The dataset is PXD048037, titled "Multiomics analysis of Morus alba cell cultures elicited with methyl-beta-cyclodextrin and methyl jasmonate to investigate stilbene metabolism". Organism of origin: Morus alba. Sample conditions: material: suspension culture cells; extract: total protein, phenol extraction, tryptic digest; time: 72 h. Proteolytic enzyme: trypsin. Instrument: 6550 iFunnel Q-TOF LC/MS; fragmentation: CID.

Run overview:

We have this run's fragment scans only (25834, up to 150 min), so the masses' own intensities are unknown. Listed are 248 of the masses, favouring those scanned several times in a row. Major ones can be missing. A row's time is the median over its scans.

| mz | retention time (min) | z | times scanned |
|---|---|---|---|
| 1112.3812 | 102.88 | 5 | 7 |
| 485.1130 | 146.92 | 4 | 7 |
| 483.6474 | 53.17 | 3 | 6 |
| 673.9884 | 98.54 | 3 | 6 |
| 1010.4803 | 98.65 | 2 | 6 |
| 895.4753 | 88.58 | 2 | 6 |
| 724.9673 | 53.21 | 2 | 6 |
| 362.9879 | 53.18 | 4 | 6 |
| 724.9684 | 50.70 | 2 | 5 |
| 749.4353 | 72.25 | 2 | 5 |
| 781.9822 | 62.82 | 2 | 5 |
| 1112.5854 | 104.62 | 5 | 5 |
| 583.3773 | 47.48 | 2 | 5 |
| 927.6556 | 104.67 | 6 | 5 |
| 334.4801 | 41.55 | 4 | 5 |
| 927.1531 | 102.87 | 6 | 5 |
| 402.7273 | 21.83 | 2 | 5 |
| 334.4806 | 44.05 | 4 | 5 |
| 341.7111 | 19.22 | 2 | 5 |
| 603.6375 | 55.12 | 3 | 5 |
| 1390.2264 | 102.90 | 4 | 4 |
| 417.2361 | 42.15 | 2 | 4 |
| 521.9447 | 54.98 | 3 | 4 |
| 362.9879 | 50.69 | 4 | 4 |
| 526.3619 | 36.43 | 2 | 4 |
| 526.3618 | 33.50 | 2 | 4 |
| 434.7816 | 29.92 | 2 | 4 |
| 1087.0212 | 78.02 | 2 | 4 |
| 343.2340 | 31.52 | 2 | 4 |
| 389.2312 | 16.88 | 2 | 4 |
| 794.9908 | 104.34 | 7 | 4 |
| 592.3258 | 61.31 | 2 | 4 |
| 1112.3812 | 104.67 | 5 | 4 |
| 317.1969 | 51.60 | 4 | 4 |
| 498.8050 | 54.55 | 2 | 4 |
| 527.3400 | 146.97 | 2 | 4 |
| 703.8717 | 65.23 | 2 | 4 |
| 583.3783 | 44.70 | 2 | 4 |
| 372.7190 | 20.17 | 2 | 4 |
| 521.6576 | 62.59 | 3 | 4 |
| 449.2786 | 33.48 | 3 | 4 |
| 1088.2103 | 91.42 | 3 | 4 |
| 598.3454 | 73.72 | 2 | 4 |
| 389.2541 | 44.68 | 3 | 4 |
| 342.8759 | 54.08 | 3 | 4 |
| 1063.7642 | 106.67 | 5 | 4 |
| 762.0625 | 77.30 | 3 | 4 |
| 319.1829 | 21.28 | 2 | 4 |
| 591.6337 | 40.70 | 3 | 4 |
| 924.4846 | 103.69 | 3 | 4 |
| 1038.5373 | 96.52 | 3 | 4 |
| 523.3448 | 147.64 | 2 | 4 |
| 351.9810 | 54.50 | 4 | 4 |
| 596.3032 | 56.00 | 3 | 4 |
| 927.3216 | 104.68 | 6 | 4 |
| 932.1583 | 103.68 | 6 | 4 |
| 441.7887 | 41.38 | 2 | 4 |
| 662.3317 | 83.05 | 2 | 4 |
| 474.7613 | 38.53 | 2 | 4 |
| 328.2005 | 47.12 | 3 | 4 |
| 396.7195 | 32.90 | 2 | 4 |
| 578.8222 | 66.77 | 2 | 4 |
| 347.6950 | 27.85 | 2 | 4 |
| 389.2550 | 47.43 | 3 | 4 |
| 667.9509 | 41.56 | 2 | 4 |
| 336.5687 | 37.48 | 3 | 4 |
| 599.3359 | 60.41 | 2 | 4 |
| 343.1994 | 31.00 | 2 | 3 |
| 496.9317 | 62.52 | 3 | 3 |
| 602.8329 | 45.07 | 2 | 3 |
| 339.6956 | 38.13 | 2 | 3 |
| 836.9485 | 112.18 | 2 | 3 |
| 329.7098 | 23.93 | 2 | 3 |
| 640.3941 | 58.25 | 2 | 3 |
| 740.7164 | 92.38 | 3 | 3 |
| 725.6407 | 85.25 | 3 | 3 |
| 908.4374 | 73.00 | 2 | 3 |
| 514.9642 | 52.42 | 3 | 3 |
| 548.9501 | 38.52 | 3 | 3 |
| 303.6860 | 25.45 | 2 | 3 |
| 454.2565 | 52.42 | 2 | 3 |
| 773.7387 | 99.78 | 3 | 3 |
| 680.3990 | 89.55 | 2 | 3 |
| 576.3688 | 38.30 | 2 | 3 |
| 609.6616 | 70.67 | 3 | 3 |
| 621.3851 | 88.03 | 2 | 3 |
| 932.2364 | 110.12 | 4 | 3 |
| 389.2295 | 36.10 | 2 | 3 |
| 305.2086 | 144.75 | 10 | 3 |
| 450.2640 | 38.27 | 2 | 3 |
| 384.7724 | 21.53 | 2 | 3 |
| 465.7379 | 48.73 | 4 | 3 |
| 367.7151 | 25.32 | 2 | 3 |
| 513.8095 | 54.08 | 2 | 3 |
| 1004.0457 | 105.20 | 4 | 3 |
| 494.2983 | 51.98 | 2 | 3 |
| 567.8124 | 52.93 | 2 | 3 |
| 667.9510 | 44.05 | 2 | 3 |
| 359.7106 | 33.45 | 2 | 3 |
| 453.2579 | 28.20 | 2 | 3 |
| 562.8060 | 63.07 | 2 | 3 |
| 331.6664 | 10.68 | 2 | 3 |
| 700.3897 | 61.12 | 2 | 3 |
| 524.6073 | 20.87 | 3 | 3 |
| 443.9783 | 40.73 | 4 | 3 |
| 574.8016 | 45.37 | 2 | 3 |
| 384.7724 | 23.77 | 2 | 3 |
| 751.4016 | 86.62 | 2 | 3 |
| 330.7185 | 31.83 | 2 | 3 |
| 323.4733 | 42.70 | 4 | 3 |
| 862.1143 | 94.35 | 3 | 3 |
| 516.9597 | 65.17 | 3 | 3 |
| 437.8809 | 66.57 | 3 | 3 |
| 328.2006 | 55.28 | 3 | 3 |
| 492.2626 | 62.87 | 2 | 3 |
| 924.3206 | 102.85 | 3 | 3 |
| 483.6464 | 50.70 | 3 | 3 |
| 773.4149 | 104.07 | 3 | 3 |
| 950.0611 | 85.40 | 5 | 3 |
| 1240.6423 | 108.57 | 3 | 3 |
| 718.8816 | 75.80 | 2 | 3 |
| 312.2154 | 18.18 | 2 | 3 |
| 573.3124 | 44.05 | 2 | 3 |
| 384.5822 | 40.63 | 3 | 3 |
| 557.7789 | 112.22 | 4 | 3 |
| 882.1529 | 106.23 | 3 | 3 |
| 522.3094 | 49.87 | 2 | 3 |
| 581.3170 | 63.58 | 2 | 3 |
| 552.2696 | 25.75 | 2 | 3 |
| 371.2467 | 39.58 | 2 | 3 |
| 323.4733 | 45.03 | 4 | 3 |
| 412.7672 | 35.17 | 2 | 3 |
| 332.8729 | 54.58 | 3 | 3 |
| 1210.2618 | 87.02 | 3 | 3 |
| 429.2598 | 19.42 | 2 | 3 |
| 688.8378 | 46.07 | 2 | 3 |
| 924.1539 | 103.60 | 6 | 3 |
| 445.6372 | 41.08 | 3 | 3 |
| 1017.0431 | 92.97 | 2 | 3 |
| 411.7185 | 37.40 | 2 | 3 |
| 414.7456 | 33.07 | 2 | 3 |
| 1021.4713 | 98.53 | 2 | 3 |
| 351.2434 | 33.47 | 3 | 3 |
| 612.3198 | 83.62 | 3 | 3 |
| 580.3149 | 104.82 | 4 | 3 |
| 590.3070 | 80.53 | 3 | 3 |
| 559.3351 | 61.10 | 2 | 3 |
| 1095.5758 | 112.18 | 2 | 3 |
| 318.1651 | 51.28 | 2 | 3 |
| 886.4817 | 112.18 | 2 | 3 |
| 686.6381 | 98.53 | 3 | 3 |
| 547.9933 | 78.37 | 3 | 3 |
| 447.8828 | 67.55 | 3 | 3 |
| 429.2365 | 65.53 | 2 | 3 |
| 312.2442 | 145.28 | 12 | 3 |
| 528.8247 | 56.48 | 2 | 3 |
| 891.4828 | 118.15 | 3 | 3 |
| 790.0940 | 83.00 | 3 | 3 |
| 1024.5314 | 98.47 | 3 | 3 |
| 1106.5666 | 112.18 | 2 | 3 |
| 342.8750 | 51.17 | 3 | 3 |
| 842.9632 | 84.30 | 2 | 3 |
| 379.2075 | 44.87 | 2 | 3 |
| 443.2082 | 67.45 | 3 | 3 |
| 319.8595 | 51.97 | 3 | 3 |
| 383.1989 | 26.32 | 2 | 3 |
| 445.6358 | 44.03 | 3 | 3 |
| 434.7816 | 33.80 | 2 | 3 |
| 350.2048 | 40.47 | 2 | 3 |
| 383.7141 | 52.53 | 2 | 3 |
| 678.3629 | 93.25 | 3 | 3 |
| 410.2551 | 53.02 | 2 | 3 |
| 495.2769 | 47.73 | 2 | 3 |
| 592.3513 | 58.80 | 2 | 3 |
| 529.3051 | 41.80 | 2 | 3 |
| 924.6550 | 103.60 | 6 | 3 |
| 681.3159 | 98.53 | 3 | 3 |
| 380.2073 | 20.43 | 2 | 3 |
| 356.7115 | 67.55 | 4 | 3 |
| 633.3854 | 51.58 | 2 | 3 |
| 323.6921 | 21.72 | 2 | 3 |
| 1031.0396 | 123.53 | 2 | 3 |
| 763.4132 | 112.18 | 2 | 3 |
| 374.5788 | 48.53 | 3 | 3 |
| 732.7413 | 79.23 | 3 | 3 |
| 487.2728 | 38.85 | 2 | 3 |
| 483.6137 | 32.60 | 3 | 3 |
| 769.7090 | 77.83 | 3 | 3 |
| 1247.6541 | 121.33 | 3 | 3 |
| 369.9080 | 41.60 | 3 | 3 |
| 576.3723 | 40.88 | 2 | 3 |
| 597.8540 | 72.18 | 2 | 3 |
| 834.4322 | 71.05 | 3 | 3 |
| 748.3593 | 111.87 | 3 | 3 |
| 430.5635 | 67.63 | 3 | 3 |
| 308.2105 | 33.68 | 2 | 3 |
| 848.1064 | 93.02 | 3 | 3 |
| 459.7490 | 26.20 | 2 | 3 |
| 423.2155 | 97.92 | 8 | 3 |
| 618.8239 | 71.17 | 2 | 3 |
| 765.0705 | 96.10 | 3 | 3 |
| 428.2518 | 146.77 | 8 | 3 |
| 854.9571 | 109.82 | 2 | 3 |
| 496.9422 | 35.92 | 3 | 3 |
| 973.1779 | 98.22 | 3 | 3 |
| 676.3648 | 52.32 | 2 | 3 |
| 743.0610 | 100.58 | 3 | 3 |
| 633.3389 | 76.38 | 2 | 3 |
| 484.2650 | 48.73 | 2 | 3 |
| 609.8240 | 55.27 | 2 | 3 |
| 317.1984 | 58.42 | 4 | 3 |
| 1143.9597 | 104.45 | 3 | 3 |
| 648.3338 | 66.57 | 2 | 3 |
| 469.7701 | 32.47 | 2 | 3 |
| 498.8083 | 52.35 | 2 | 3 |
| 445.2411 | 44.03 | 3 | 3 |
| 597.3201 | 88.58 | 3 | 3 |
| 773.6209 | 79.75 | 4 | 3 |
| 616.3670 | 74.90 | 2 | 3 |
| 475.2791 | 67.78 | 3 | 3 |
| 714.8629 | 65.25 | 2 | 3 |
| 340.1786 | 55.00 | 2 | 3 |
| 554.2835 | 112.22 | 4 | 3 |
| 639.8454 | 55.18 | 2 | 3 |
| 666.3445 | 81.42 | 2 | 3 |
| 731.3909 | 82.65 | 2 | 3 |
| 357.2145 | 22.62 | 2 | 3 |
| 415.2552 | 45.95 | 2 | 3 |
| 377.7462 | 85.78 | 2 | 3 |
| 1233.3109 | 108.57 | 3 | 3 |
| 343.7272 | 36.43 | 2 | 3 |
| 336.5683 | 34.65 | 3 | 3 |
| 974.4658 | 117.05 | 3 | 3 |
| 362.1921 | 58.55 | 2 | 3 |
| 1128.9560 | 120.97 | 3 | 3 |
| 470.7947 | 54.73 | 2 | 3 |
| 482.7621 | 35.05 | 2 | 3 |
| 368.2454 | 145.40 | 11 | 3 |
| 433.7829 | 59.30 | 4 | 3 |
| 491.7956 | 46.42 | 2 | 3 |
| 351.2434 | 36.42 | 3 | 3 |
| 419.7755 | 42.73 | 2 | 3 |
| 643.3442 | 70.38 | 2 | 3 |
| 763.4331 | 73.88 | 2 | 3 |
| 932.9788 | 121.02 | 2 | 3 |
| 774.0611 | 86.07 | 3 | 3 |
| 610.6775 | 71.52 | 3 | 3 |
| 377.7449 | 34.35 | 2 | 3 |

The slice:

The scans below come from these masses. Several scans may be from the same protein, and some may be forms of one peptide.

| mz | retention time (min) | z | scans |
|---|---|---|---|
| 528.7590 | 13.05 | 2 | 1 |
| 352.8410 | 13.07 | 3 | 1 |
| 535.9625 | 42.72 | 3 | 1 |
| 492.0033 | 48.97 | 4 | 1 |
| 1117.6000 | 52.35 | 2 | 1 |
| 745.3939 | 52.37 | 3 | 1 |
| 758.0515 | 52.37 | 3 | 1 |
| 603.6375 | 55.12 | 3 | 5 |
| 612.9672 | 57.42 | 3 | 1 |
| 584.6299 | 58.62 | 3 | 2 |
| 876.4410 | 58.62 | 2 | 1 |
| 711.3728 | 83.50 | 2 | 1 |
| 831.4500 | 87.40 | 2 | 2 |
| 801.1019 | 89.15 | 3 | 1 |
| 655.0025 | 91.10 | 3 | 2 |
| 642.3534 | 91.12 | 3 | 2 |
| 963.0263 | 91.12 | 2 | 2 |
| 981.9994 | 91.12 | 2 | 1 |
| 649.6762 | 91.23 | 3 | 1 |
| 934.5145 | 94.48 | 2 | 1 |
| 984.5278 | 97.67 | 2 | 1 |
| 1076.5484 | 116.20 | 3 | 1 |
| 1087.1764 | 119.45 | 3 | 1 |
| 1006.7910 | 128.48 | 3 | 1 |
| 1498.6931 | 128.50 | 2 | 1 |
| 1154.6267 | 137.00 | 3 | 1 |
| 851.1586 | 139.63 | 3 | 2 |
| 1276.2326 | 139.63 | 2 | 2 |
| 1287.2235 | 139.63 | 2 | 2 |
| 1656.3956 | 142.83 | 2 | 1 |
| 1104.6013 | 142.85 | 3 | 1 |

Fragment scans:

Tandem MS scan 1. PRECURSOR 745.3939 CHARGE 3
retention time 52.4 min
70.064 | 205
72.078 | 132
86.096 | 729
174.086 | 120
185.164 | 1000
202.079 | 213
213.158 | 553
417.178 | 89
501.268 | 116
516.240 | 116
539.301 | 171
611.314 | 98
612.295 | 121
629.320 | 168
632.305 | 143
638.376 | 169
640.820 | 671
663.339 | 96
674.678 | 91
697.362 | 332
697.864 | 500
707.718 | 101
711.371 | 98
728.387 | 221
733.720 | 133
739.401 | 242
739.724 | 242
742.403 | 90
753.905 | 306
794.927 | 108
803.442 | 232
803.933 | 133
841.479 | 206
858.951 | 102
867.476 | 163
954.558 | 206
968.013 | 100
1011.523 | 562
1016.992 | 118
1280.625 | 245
Sequences that fit: {"LVSNSQVILPNSENTVGGHLR": "90%"}
Peak annotations:
P immonium: 70.064
V immonium: 72.078
L/I immonium: 86.096
a2: 185.164
b2: 213.158
b5: 501.268
y5: 539.301
b6-H2O: 611.314
b6-NH3: 612.295
b6: 629.320
y12-NH3++: 632.305
y6: 638.376
y12++: 640.820
y13++: 697.362
y13++ isotope: 697.864
b7-NH3: 711.371
b7: 728.387
precursor-H2O+++: 739.401
precursor-NH3+++: 739.724
y14++: 753.905
y15-NH3++: 794.927
y15++: 803.442
b8: 841.479
y16-NH3++: 858.951
y16++: 867.476
b9: 954.558
y18++: 968.013
y19++: 1011.523
y12: 1280.625

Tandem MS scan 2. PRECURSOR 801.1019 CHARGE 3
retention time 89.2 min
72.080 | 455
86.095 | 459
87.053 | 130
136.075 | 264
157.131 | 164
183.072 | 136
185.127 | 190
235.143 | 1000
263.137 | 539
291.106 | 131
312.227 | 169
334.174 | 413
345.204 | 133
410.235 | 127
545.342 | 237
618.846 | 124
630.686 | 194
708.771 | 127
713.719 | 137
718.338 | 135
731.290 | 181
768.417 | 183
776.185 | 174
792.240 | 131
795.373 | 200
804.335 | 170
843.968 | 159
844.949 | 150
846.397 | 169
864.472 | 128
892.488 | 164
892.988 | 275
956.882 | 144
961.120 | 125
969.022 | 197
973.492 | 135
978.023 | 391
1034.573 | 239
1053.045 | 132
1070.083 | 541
Sequences that fit: {"VYAIGNPFGLDHTLTTGVISGLR": "90%"}
Peak annotations:
V immonium: 72.080
L/I immonium: 86.095
Y immonium: 136.075
int(AI): 185.127
a2: 235.143
b2: 263.137
b3: 334.174
y5: 545.342
y12-H2O++: 618.846
y16++: 843.968
y17++: 892.488
y17++ isotope: 892.988
y19-H2O++: 969.022
y19++: 978.023
y20++: 1034.573
y21++: 1070.083

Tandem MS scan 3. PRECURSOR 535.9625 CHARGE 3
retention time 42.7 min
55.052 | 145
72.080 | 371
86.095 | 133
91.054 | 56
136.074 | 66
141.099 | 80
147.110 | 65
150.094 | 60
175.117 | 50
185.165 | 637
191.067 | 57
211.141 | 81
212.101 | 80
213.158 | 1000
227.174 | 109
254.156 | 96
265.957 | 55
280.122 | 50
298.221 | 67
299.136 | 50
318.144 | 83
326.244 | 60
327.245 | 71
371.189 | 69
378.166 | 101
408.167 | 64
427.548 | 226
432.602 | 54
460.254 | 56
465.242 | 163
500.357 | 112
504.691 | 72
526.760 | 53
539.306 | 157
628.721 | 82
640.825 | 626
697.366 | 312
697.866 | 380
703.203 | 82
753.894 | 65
Against scan 1, this peptide measures about 628.29 Da lighter. Shared peaks include scan 1's y5, y12++, y13++ and y14++.
Sequences that fit: {"VILPNSENTVGGHLR": "75%"}
Peak annotations:
V immonium: 72.080
L/I immonium: 86.095
y1: 175.117
a2: 185.165
b2: 213.158
int(IL): 227.174
int(PNS): 299.136
b3: 326.244
y12+++: 427.548
y13+++: 465.242
y10-NH3++: 526.760
y5: 539.306
y12++: 640.825
y13++: 697.366
y13++ isotope: 697.866
y14++: 753.894

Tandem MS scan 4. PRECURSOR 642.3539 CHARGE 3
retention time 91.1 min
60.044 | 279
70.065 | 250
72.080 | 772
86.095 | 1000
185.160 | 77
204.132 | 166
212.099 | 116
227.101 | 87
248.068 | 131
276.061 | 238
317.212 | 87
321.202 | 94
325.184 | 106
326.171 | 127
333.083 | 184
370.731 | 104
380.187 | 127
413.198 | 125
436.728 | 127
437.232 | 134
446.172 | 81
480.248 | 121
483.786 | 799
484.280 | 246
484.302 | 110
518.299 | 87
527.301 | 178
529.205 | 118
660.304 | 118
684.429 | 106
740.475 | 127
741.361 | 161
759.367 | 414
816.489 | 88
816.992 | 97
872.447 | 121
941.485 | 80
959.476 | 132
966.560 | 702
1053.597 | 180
Sequences that fit: {"DC[Carbamidomethyl]GLTIVLSPEVPNLIGK": "99%"}
Peak annotations:
S immonium: 60.044
P immonium: 70.065
V immonium: 72.080
L/I immonium: 86.095
y2: 204.132
int(PE): 227.101
a2: 248.068
b2: 276.061
y6++: 321.202
int(PNL): 325.184
int(PEV): 326.171
b3: 333.083
y7++: 370.731
b4: 446.172
y9++: 483.786
y10-H2O++: 518.299
y10++: 527.301
b5-H2O: 529.205
b6: 660.304
y7: 740.475
b7-H2O: 741.361
b7: 759.367
y16-H2O++: 816.489
y16-NH3++: 816.992
b8: 872.447
b9-H2O: 941.485
b9: 959.476
y9: 966.560
y10: 1053.597

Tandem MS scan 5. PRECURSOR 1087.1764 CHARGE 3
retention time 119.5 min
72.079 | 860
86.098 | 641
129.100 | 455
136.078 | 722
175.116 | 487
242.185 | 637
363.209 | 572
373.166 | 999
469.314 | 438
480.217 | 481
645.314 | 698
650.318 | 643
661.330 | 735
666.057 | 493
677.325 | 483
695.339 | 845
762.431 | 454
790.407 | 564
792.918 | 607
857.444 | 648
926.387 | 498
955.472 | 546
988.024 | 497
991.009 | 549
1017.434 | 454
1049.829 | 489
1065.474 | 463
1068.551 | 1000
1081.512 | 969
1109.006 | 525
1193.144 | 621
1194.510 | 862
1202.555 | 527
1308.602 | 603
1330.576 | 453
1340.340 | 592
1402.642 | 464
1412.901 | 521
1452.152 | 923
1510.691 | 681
Sequences that fit: {"LKDTWNVWSEYGNMSSATVFFILNQMR + a sodium ion in place of a proton (+21.982 Da) (site open)": "40%"}
Peak annotations:
V immonium: 72.079
L/I immonium: 86.098
Y immonium: 136.078
y1: 175.116
b2: 242.185
y5: 661.330
b7: 857.444
y18++: 1065.474
y8: 1068.551
precursor-NH3+++: 1081.512
y19++: 1109.006
y22++: 1308.602
y24++: 1452.152

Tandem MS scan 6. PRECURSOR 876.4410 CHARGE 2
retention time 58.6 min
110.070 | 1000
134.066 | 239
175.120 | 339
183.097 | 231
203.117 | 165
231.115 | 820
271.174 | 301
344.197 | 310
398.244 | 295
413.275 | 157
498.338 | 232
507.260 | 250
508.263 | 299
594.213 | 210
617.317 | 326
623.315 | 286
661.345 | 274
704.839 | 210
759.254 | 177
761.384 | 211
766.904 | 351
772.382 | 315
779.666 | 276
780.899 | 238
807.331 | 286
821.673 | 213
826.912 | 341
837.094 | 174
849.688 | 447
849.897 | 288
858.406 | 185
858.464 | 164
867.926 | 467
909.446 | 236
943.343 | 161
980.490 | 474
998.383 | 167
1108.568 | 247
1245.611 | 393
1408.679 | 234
Sequences that fit: {"VMLYHQGCFAGGTVLR": "90%"}
Peak annotations:
H immonium: 110.070
y1: 175.120
a2: 203.117
b2: 231.115
y2-NH3: 271.174
b3: 344.197
b4: 507.260
y12++: 623.315
y13++: 704.839
y14++: 761.384
b6: 772.382
y15++: 826.912
precursor-NH3++: 867.926
y10: 980.490
y11: 1108.568
y12: 1245.611
y13: 1408.679

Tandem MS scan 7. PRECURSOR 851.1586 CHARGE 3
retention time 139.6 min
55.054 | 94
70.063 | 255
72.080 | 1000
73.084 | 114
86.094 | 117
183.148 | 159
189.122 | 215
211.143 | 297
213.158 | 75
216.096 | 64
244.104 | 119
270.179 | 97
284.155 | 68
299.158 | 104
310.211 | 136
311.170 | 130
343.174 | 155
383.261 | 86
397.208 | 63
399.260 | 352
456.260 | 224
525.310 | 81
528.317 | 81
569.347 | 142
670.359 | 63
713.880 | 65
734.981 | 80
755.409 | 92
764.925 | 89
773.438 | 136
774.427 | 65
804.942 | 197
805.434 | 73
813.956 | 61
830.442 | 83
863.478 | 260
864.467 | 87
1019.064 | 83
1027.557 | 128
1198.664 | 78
Sequences that fit: {"WGVLLGFGPGLTVETVVLQSVPIVA": "90%"}
Peak annotations:
P immonium: 70.063
V immonium: 72.080
V immonium isotope: 73.084
L/I immonium: 86.094
int(PI-CO): 183.148
y2: 189.122
int(PI): 211.143
int(VL): 213.158
int(QS): 216.096
b2: 244.104
int(GVL): 270.179
int(VPI): 310.211
b3: 343.174
y4: 399.260
b4: 456.260
b5: 569.347
b7-H2O: 755.409
b7: 773.438
b8: 830.442
b12: 1198.664

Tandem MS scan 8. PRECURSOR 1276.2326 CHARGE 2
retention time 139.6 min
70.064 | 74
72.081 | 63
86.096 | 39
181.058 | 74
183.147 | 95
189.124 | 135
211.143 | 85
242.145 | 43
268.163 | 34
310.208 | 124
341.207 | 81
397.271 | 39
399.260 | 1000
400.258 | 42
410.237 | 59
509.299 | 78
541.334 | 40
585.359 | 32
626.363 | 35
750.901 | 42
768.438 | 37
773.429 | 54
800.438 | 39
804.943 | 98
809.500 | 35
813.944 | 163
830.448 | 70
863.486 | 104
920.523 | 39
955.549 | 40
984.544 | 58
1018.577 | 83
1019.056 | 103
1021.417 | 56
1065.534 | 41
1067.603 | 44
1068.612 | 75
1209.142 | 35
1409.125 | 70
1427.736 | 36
Same neutral mass as scan 7, in a different charge state and at about the same time. Shared peaks include scan 7's b7, b8, y2 and y4.
Sequences that fit: {"WGVLLGFGPGLTVETVVLQSVPIVA": "90%"}
Peak annotations:
P immonium: 70.064
V immonium: 72.081
L/I immonium: 86.096
y2: 189.124
int(PI): 211.143
int(PGL): 268.163
y4: 399.260
y6: 585.359
b6: 626.363
b7: 773.429
b8: 830.448
b10: 984.544

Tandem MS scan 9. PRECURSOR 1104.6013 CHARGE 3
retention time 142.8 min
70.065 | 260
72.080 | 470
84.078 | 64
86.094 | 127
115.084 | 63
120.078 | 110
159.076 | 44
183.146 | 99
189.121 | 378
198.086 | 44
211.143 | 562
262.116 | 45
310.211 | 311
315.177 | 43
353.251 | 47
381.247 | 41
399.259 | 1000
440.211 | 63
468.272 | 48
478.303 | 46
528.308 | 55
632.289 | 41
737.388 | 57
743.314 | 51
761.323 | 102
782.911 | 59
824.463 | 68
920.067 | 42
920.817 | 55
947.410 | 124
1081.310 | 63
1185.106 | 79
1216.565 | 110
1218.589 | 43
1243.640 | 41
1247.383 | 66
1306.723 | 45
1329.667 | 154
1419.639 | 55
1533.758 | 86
Compared with scan 7, this peptide measures about 760.33 Da heavier. Shared peaks include scan 7's y2 and y4. Shifted by that mass: scan 7's b4 to 1216.565 (b12 here), b5 to 1329.667 (b13 here), b7 to 1533.758 (b15 here).
Sequences that fit: {"STTGDGLEWGVLLGFGPGLTVETVVLQSVPIVA": "90%"}
Peak annotations:
P immonium: 70.065
V immonium: 72.080
L/I immonium: 86.094
F immonium: 120.078
int(TG): 159.076
y2: 189.121
int(PI): 211.143
int(GFG): 262.116
int(VPI): 310.211
y4-H2O: 381.247
y4: 399.259
b7: 632.289
b8-H2O: 743.314
b8: 761.323
b9: 947.410
b12: 1216.565
b13: 1329.667
b15: 1533.758

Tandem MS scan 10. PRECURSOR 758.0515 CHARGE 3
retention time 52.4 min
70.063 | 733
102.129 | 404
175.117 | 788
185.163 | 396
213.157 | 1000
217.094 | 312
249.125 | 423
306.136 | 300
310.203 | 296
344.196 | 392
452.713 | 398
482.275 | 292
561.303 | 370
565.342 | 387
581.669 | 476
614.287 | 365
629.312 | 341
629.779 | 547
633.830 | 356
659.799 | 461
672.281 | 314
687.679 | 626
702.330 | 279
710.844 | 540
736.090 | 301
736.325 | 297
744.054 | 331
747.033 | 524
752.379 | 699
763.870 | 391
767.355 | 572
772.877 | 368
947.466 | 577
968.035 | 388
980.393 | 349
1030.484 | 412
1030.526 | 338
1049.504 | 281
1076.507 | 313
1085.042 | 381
Sequences that fit: {"LVSNSQVILPNSENTVGGHLR plus a calcium ion in place of two protons (+37.947 Da), site not determined": "40%"}
Peak annotations:
P immonium: 70.063
y1: 175.117
a2: 185.163
b2: 213.157
y4: 482.275
b6: 629.312
y12++: 659.799
precursor-NH3+++: 752.379
y14-H2O++: 763.870
y14++: 772.877
y19++: 1030.484
b20++: 1049.504

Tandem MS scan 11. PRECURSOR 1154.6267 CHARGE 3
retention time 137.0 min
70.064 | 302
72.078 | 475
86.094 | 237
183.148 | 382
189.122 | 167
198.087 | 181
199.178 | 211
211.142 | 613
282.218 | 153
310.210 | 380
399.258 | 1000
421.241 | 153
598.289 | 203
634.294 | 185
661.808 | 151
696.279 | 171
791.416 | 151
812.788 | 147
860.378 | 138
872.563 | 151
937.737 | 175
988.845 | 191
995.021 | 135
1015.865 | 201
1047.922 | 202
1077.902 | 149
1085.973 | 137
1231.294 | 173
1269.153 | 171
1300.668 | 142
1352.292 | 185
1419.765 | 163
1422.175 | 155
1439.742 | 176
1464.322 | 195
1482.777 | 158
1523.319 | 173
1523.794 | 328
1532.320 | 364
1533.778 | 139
Sequences that fit: {"KSTTGDGLEWGVLLGFGPGLTVETVVLQSVPIVA + a sodium ion in place of a proton (+21.982 Da) (site open)": "40%"}
Peak annotations:
P immonium: 70.064
V immonium: 72.078
L/I immonium: 86.094
y2: 189.122
y4: 399.258
b25++: 1269.153
b14-H2O: 1439.742
b29++: 1482.777
b30-H2O++: 1523.319
b30-NH3++: 1523.794
b30++: 1532.320

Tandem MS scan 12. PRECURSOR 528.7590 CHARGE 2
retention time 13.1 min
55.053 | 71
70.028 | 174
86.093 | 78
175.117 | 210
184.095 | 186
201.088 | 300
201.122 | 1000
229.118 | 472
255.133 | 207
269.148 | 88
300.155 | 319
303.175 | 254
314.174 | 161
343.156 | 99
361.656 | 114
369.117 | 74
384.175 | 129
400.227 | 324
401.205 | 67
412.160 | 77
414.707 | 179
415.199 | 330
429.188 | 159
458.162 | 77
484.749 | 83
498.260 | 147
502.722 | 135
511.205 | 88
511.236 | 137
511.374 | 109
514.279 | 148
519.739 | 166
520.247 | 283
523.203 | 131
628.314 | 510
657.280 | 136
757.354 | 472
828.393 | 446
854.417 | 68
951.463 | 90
Sequences that fit: {"DLAENNPGAR": "99%"}
Peak annotations:
y1: 175.117
int(AE): 201.088
a2: 201.122
b2: 229.118
b3: 300.155
y3: 303.175
y4: 400.227
y8++: 414.707
y5: 514.279
precursor-NH3++: 520.247
y6: 628.314
b6: 657.280
y7: 757.354
y8: 828.393

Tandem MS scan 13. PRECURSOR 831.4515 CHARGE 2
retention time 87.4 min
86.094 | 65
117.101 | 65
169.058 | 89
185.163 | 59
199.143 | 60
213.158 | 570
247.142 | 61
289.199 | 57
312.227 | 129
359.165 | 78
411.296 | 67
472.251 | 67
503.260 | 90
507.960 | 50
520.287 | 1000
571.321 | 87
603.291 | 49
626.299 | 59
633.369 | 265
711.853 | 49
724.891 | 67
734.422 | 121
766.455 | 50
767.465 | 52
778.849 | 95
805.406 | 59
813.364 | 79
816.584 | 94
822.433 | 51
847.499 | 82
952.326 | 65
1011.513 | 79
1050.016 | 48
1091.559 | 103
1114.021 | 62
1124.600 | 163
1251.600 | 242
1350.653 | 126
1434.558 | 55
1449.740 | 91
Sequences that fit: {"VLVVC[Carbamidomethyl]S[Formyl]ELTIPTFR": "90%"}
Peak annotations:
L/I immonium: 86.094
a2: 185.163
int(VV): 199.143
b2: 213.158
b3: 312.227
b4: 411.296
y4-NH3: 503.260
y4: 520.287
b5: 571.321
y10++: 626.299
y5: 633.369
y6: 734.422
precursor-H2O++: 822.433
y7: 847.499
b9-H2O: 1011.513
y9: 1091.559
b10-H2O: 1124.600
y10: 1251.600
y11: 1350.653
y12: 1449.740

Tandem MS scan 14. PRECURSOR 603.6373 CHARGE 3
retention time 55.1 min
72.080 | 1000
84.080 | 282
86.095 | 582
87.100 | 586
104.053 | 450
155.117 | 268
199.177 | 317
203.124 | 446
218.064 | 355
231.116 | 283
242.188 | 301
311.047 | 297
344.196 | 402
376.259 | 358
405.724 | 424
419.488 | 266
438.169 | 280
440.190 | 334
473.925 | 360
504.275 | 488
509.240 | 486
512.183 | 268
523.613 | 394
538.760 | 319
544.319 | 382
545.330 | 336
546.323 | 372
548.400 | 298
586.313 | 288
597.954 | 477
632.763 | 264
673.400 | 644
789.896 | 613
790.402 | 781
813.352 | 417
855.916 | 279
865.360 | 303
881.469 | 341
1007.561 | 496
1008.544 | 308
Compared with scan 6, this peptide measures about 57.02 Da heavier. Shared peaks include that scan's b2 and b3. Moved by the same mass, divided by the ion's charge: that scan's y14++ to 789.896.
Sequences that fit: {"VMLYHQGC[Carbamidomethyl]FAGGTVLR": "90%"}
Peak annotations:
V immonium: 72.080
L/I immonium: 86.095
M immonium: 104.053
a2: 203.124
b2: 231.116
b3: 344.196
y5: 545.330
precursor-NH3+++: 597.954
y7: 673.400
y14++: 789.896
y14++ isotope: 790.402

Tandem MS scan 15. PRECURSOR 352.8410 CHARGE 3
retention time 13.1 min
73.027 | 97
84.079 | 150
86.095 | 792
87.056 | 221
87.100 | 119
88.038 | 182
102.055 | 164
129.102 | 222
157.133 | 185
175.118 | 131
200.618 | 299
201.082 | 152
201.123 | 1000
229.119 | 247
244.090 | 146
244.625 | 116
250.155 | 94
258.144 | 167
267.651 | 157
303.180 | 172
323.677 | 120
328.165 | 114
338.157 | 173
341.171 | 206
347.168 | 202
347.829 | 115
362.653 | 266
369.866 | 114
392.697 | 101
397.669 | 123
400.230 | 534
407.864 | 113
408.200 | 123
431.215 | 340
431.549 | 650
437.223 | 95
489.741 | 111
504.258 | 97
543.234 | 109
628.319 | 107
Same neutral mass as scan 12, in a different charge state and at about the same time. The peaks in common include that scan's b2, y1, y3, y4 and y6.
Sequences that fit: {"DLAENNPGAR": "99%"}
Peak annotations:
L/I immonium: 86.095
N immonium: 87.056
L/I immonium isotope: 87.100
a1: 88.038
E immonium: 102.055
y1: 175.118
y4++: 200.618
a2: 201.123
b2: 229.119
y3: 303.180
precursor-NH3+++: 347.168
y4: 400.230
b5: 543.234
y6: 628.319

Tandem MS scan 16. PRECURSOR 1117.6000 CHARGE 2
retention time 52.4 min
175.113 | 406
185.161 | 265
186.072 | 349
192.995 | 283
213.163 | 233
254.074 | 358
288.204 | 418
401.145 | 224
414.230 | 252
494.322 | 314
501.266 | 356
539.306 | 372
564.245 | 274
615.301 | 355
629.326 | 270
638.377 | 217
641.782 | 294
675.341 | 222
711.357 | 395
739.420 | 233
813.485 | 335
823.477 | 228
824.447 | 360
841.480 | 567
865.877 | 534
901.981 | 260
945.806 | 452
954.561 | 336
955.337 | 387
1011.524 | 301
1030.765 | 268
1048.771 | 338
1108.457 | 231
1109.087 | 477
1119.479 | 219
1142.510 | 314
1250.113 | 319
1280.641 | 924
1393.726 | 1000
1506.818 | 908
Same neutral mass as scan 1, in a different charge state and at about the same time. Recurring here: that scan's b5, b6, b8, b9, y5, y6, y12 and y19++.
Sequences that fit: {"LVSNSQVILPNSENTVGGHLR": "99%"}
Peak annotations:
b2: 213.163
y2: 288.204
b4: 414.230
b5: 501.266
y5: 539.306
b6: 629.326
y6: 638.377
b7-NH3: 711.357
y7: 739.420
a8: 813.485
b8-H2O: 823.477
b8-NH3: 824.447
b8: 841.480
y17-H2O++: 901.981
b9: 954.561
y19++: 1011.524
precursor-NH3++: 1109.087
y12: 1280.641
y13: 1393.726
y14: 1506.818

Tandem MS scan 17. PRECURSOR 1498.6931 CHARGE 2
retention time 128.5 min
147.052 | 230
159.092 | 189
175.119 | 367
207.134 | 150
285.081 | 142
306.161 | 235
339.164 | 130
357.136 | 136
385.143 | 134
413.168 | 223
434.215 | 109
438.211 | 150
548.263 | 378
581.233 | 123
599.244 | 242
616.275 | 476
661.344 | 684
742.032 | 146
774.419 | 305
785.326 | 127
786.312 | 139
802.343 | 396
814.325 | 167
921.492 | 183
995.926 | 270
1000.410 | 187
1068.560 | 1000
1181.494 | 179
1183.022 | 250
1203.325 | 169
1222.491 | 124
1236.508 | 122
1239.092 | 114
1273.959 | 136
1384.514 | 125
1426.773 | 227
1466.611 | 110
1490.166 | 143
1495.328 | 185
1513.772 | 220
Sequences that fit: {"DTWNVWSEYGNMSSATVFFILNQMR": "99%"}
Peak annotations:
W immonium: 159.092
y1: 175.119
y2: 306.161
b3-H2O: 385.143
y3: 434.215
y4: 548.263
b5-NH3: 599.244
b5: 616.275
y5: 661.344
y6: 774.419
b6-NH3: 785.326
b6: 802.343
y7: 921.492
b8-H2O: 1000.410
y8: 1068.560
b9: 1181.494
y12: 1426.773
precursor-NH3++: 1490.166
y13: 1513.772

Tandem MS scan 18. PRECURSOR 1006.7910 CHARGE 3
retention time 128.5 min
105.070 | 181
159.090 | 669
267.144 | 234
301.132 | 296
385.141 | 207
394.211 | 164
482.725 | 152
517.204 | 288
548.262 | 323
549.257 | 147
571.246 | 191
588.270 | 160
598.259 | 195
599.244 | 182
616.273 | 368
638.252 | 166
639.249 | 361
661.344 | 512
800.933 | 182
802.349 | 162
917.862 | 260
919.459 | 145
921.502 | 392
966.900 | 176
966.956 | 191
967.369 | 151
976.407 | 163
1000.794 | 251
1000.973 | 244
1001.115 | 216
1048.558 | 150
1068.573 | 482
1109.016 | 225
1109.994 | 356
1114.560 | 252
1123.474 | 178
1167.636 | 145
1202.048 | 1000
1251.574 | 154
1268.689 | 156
Sequences that fit: {"DTWNVWSEYGNMSSATVFFILNQMR with a sodium ion in place of a proton (+21.982 Da) (unlocalised)": "40%"}
Peak annotations:
W immonium: 159.090
int(WN): 301.132
int(VFF): 394.211
b4: 517.204
y4: 548.262
b5-H2O: 598.259
b5-NH3: 599.244
b5: 616.273
y5: 661.344
b6: 802.349
y7: 921.502
precursor-H2O+++: 1000.794
precursor-NH3+++: 1001.115
y8: 1068.573
y19++: 1109.016
y9: 1167.636
y20++: 1202.048
y21++: 1251.574
y10: 1268.689

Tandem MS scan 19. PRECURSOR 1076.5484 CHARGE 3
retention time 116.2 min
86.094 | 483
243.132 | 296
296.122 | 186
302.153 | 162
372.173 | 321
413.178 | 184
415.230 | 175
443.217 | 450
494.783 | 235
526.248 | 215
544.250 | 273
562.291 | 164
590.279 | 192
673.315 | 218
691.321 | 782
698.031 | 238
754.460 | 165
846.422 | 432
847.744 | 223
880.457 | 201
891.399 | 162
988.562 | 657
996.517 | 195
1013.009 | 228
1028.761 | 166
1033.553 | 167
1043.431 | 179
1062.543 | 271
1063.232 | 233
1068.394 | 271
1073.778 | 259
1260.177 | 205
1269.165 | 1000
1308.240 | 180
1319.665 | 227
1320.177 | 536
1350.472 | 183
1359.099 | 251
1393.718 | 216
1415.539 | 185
Sequences that fit: {"LEEAFTPFGISDWNSLFWVPHPGGAAILR": "90%"}
Peak annotations:
L/I immonium: 86.094
b2: 243.132
b3: 372.173
int(PFGI): 415.230
b4: 443.217
y10++: 494.783
b5: 590.279
b6-H2O: 673.315
b6: 691.321
y8: 754.460
y10: 988.562
y23-H2O++: 1260.177
y23++: 1269.165
y24++: 1319.665
y24++ isotope: 1320.177

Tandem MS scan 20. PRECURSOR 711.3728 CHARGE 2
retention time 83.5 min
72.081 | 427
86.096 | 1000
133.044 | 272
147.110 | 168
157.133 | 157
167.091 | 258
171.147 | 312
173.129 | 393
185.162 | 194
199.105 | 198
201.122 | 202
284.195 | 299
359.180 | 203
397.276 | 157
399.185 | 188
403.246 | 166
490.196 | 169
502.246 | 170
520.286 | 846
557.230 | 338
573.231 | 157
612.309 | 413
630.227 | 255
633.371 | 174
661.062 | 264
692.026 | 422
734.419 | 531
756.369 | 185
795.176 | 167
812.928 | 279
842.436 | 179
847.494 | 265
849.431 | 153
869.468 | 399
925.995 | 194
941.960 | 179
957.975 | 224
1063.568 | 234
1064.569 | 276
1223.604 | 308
Compared with scan 13, the neutral mass is about 240.16 Da lighter. Recurring here: that scan's y4, y5, y6 and y7.
Sequences that fit: {"VVC[Carbamidomethyl]SELTIPTFR": "99%"}
Peak annotations:
V immonium: 72.081
L/I immonium: 86.096
C(cam) immonium: 133.044
a2: 171.147
int(PT): 199.105
b3: 359.180
int(C[Carbamidomethyl]SEL): 490.196
y4: 520.286
b5-H2O: 557.230
y10++: 612.309
y5: 633.371
y6: 734.419
y7: 847.494
y9: 1063.568
y9 isotope: 1064.569
y10: 1223.604

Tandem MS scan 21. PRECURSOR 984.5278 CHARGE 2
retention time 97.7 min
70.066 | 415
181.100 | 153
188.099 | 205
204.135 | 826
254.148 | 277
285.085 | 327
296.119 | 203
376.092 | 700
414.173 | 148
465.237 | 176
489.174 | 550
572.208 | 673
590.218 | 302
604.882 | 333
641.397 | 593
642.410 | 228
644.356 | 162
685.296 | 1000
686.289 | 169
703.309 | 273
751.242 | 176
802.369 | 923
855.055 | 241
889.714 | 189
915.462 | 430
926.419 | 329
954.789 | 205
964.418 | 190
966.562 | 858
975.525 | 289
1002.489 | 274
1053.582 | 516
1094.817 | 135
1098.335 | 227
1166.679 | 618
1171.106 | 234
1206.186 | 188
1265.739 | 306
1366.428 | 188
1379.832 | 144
Against scan 4, the neutral mass is about 43.00 Da heavier. Recurring here: that scan's y2, y9 and y10. Moved by the same mass: that scan's b3 to 376.092, b4 to 489.174, b6 to 703.309, b7 to 802.369, b8 to 915.462.
Sequences that fit: {"[Carbamyl]-DC[Carbamidomethyl]GLTIVLSPEVPNLIGK": "85%"}
Peak annotations:
P immonium: 70.066
y2: 204.135
b3: 376.092
b4: 489.174
b5-H2O: 572.208
b5: 590.218
y6: 641.397
b6-H2O: 685.296
b6: 703.309
b7: 802.369
b8: 915.462
y9: 966.562
precursor-H2O++: 975.525
b9: 1002.489
y10: 1053.582
y11: 1166.679
y12: 1265.739

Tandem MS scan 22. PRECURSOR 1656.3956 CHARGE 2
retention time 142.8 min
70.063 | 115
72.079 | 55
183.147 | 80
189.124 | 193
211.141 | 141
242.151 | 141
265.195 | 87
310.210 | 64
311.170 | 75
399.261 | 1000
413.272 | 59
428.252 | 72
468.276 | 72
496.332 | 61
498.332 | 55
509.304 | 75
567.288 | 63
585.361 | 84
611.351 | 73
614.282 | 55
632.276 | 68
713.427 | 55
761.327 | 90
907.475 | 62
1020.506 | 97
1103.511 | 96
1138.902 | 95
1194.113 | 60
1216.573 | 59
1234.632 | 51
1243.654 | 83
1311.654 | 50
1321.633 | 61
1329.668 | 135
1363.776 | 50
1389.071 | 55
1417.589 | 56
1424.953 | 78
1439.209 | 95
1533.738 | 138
Same neutral mass as scan 9, in a different charge state and at about the same time. The peaks in common include scan 9's b8, b12, b13, b15, y2 and y4.
Sequences that fit: {"STTGDGLEWGVLLGFGPGLTVETVVLQSVPIVA": "90%"}
Peak annotations:
P immonium: 70.063
V immonium: 72.079
y2: 189.124
int(LQ): 242.151
int(VPI): 310.210
y4: 399.261
int(VLQS): 428.252
y5: 498.332
y6: 585.361
b7-H2O: 614.282
y7: 713.427
b8: 761.327
b11: 1103.511
b12: 1216.573
b13-H2O: 1311.654
b13: 1329.668
b15: 1533.738

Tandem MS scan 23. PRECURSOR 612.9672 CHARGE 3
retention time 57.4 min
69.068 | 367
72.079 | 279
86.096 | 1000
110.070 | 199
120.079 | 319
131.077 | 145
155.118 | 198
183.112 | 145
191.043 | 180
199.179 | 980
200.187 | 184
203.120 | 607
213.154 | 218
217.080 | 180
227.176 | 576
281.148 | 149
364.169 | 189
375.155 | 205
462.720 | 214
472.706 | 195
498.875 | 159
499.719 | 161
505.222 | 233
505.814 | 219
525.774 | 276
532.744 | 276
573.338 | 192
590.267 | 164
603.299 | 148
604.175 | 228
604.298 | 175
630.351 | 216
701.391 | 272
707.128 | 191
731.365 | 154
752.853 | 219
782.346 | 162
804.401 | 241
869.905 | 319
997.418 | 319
Sequences that fit: {"VMLYHQGC[Carbamidomethyl]FAGGT[Formyl]VLR": "35%"}
Peak annotations:
V immonium: 72.079
L/I immonium: 86.096
H immonium: 110.070
F immonium: 120.079
a2: 203.120
y5: 573.338
y6: 630.351
y7: 701.391

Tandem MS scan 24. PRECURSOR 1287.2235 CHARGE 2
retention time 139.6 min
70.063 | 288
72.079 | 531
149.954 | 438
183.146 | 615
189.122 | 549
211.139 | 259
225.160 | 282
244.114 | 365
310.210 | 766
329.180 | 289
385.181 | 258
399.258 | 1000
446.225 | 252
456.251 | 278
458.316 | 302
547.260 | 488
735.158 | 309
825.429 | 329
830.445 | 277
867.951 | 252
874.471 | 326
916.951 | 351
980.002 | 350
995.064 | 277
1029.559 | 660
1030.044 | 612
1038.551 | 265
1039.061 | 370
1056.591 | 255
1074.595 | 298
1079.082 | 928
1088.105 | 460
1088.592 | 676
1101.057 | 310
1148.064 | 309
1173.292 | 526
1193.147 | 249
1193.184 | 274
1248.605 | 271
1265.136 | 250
Sequences that fit: {"WGVLLGFGPGLTVETVVLQSVPIVA with a sodium ion in place of a proton (+21.982 Da); the site is not settled": "40%"}
Peak annotations:
P immonium: 70.063
V immonium: 72.079
y2: 189.122
y4: 399.258
b8: 830.445

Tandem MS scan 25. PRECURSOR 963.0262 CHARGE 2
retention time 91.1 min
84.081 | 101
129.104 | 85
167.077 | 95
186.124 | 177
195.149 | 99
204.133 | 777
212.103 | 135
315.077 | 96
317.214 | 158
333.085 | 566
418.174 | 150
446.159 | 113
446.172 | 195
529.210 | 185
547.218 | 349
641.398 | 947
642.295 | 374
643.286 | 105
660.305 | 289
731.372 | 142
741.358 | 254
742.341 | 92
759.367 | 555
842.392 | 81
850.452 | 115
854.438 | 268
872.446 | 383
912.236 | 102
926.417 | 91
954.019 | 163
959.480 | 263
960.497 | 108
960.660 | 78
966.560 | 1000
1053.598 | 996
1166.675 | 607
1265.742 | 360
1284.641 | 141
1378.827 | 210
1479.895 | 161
Same neutral mass as scan 4, at another charge and at about the same time. Shared peaks include scan 4's b4, b6, b7, b8, b9, y2, y9 and y10.
Sequences that fit: {"DC[Carbamidomethyl]GLTIVLSPEVPNLIGK": "99%"}
Peak annotations:
K-NH3 immonium: 84.081
y2-H2O: 186.124
y2: 204.133
int(PN): 212.103
b3-H2O: 315.077
y3: 317.214
b3: 333.085
a4: 418.174
b4: 446.172
b5-H2O: 529.210
b5: 547.218
y6: 641.398
b6-H2O: 642.295
b6: 660.305
a7: 731.372
b7-H2O: 741.358
b7: 759.367
b8-H2O: 854.438
b8: 872.446
precursor-H2O++: 954.019
b9: 959.480
y9: 966.560
y10: 1053.598
y11: 1166.675
y12: 1265.742
b12: 1284.641
y13: 1378.827
y14: 1479.895

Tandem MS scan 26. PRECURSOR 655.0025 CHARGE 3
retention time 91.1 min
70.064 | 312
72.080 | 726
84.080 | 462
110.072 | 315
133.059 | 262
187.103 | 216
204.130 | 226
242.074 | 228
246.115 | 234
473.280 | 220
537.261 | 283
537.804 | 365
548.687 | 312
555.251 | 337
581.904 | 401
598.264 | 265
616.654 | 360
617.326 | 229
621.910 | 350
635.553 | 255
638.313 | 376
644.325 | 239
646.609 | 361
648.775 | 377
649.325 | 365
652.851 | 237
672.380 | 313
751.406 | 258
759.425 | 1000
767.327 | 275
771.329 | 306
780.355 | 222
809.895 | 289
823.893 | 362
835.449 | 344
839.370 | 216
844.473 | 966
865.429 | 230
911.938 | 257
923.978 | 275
Sequences that fit: unassigned

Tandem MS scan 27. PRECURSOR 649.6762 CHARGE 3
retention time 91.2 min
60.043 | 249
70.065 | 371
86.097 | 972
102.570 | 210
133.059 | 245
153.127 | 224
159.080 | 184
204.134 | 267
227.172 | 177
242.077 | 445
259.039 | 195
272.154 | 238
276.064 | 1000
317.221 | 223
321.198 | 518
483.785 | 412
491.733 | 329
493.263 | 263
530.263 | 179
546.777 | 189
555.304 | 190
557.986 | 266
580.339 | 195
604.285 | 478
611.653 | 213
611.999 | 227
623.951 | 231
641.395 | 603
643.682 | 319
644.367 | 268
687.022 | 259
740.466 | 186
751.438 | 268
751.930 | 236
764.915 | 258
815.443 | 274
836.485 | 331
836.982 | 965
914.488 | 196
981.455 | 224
Sequences that fit: none found

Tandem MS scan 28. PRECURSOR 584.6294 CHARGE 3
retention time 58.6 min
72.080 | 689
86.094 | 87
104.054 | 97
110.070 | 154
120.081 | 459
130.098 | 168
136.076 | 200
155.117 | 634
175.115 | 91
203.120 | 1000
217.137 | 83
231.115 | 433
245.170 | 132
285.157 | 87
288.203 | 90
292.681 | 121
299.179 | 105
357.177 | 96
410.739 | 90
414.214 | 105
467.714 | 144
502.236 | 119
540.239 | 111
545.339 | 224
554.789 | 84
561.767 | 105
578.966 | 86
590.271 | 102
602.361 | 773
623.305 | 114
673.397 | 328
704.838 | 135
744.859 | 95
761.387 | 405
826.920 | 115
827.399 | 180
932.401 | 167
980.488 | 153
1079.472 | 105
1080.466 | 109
The same neutral mass as scan 6, at another charge and at about the same time. Recurring here: scan 6's b2, y10, y12++, y13++, y14++ and y15++.
Sequences that fit: {"VMLYHQGCFAGGTVLR": "99%"}
Peak annotations:
V immonium: 72.080
L/I immonium: 86.094
M immonium: 104.054
H immonium: 110.070
F immonium: 120.081
Y immonium: 136.076
a2: 203.120
b2: 231.115
y2: 288.203
y6-H2O++: 292.681
y8++: 410.739
int(LYH): 414.214
b9++: 540.239
y5: 545.339
y11++: 554.789
y6: 602.361
y12++: 623.305
y7: 673.397
y13++: 704.838
y14++: 761.387
y15++: 826.920
b8: 932.401
y10: 980.488
b9: 1079.472

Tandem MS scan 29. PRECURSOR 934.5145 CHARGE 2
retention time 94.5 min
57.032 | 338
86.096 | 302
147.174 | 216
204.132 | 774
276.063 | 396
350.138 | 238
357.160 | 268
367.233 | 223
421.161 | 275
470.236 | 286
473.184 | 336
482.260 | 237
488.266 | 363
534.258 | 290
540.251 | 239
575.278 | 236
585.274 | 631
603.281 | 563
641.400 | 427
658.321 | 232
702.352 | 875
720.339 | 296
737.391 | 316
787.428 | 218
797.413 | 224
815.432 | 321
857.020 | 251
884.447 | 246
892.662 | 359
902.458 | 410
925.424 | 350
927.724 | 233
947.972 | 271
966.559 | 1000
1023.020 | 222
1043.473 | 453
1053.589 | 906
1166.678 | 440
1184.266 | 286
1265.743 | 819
Against scan 25, the neutral mass is about 57.02 Da lighter. Shared peaks include that scan's y2, y6, y9, y10, y11 and y12. Moved by the same mass: that scan's b3 to 276.063, b6 to 603.281, b7 to 702.352, b8 to 815.432, b9 to 902.458.
Sequences that fit: {"DCGLTIVLSPEVPNLIGK": "90%"}
Peak annotations:
L/I immonium: 86.096
y2: 204.132
b3: 276.063
b6-H2O: 585.274
b6: 603.281
y6: 641.400
b7: 702.352
b8-H2O: 797.413
b8: 815.432
b9-H2O: 884.447
b9: 902.458
y9: 966.559
y10: 1053.589
y11: 1166.678
y12: 1265.743

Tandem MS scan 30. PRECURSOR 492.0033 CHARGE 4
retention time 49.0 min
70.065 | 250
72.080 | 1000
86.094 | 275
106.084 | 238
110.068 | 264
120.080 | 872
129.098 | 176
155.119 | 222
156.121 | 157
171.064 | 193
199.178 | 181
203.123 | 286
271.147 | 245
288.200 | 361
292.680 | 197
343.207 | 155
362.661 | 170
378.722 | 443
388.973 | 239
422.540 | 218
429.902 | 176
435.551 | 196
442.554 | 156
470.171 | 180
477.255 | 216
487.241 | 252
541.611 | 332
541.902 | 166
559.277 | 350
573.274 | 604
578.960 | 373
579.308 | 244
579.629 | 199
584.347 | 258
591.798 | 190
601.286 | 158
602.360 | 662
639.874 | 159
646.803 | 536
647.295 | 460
Compared with scan 28, this peptide measures about 213.12 Da heavier. Recurring here: scan 28's y2 and y6. Shifted by that mass, divided by the ion's charge: that scan's b9++ to 646.803 (b10++ here).
Sequences that fit: {"RVMLYHQGC[Carbamidomethyl]FAGGTVLR": "90%"}
Peak annotations:
V immonium: 72.080
L/I immonium: 86.094
b2-NH3++: 120.080
y2: 288.200
y6-H2O++: 292.680
b9++: 573.274
y6-H2O: 584.347
y6: 602.360
b10++: 646.803

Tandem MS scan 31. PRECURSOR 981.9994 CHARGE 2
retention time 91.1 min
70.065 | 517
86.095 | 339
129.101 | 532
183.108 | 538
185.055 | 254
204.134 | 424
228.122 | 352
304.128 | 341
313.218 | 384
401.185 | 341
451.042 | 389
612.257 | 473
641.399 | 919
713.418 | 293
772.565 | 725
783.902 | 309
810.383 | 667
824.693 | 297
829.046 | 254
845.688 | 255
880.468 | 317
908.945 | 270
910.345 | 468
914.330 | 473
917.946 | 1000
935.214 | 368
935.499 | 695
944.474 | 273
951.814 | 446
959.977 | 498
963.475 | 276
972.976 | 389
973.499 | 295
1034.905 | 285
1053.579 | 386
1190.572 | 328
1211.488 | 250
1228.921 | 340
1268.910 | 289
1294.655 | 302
Sequences that fit: unassigned

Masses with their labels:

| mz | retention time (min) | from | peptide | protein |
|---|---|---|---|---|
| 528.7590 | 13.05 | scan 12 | DLAENNPGAR | CHS3 |
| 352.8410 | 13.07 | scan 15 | DLAENNPGAR | CHS3 |
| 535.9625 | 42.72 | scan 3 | VILPNSENTVGGHLR (uncertain) | CHS3, if the peptide is right |
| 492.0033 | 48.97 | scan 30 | RVMLYHQGC[Carbamidomethyl]FAGGTVLR | CHS3 |
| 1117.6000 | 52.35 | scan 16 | LVSNSQVILPNSENTVGGHLR | CHS3 |
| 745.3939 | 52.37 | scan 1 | LVSNSQVILPNSENTVGGHLR | CHS3 |
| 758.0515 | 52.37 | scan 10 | LVSNSQVILPNSENTVGGHLR, carrying a calcium ion in place of two protons (+37.947 Da) at an undetermined site (only a guess) | CHS3, if the peptide is right |
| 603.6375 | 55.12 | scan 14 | VMLYHQGC[Carbamidomethyl]FAGGTVLR | CHS3 |
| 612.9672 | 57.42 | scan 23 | VMLYHQGC[Carbamidomethyl]FAGGT[Formyl]VLR (only a guess) | CHS3, if the peptide is right |
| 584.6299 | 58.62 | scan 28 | VMLYHQGCFAGGTVLR | CHS3 |
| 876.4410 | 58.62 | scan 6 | VMLYHQGCFAGGTVLR | CHS3 |
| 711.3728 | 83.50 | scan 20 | VVC[Carbamidomethyl]SELTIPTFR | CHS3 |
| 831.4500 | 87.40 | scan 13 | VLVVC[Carbamidomethyl]S[Formyl]ELTIPTFR | CHS3 |
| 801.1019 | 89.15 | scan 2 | VYAIGNPFGLDHTLTTGVISGLR | Protease Do-like 1 (W9SPU6) |
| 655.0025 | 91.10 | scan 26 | unassigned | - |
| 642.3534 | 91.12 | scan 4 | DC[Carbamidomethyl]GLTIVLSPEVPNLIGK | CHS3 |
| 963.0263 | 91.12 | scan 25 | DC[Carbamidomethyl]GLTIVLSPEVPNLIGK | CHS3 |
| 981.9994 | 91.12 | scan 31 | unassigned | - |
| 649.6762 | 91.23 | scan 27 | unassigned | - |
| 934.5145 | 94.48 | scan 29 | DCGLTIVLSPEVPNLIGK | CHS3 |
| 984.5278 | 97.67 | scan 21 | [Carbamyl]-DC[Carbamidomethyl]GLTIVLSPEVPNLIGK | CHS3 |
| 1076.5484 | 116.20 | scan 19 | LEEAFTPFGISDWNSLFWVPHPGGAAILR | CHS3 |
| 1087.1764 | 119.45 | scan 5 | LKDTWNVWSEYGNMSSATVFFILNQMR, carrying a sodium ion in place of a proton (+21.982 Da) at an undetermined site (only a guess) | CHS3, if the peptide is right |
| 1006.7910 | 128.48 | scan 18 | DTWNVWSEYGNMSSATVFFILNQMR, carrying a sodium ion in place of a proton (+21.982 Da) at an undetermined site (only a guess) | CHS3, if the peptide is right |
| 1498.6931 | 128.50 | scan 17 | DTWNVWSEYGNMSSATVFFILNQMR | CHS3 |
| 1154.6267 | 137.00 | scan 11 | KSTTGDGLEWGVLLGFGPGLTVETVVLQSVPIVA, carrying a sodium ion in place of a proton (+21.982 Da) at an undetermined site (only a guess) | CHS3, if the peptide is right |
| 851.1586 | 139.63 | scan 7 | WGVLLGFGPGLTVETVVLQSVPIVA | CHS3 |
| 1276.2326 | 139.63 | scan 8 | WGVLLGFGPGLTVETVVLQSVPIVA | CHS3 |
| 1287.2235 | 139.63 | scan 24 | WGVLLGFGPGLTVETVVLQSVPIVA, carrying a sodium ion in place of a proton (+21.982 Da) at an undetermined site (only a guess) | CHS3, if the peptide is right |
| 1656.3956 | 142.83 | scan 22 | STTGDGLEWGVLLGFGPGLTVETVVLQSVPIVA | CHS3 |
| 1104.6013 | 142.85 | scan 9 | STTGDGLEWGVLLGFGPGLTVETVVLQSVPIVA | CHS3 |

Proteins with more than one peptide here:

- Scans 1, 4, 6, 7, 8, 9, 12, 13, 14, 15, 16, 17, 19, 20, 21, 22, 25, 28, 29 and 30: 11 peptides of Chalcone synthase 3 (CHS3, A0A0M3STX2, Morus alba). These scans cover residues 162-178, 182-205, 247-285, 291-319, 334-358 and 367-399 of its 399 residues. Scans 3, 5, 10, 11, 18, 23 and 24 may belong here too.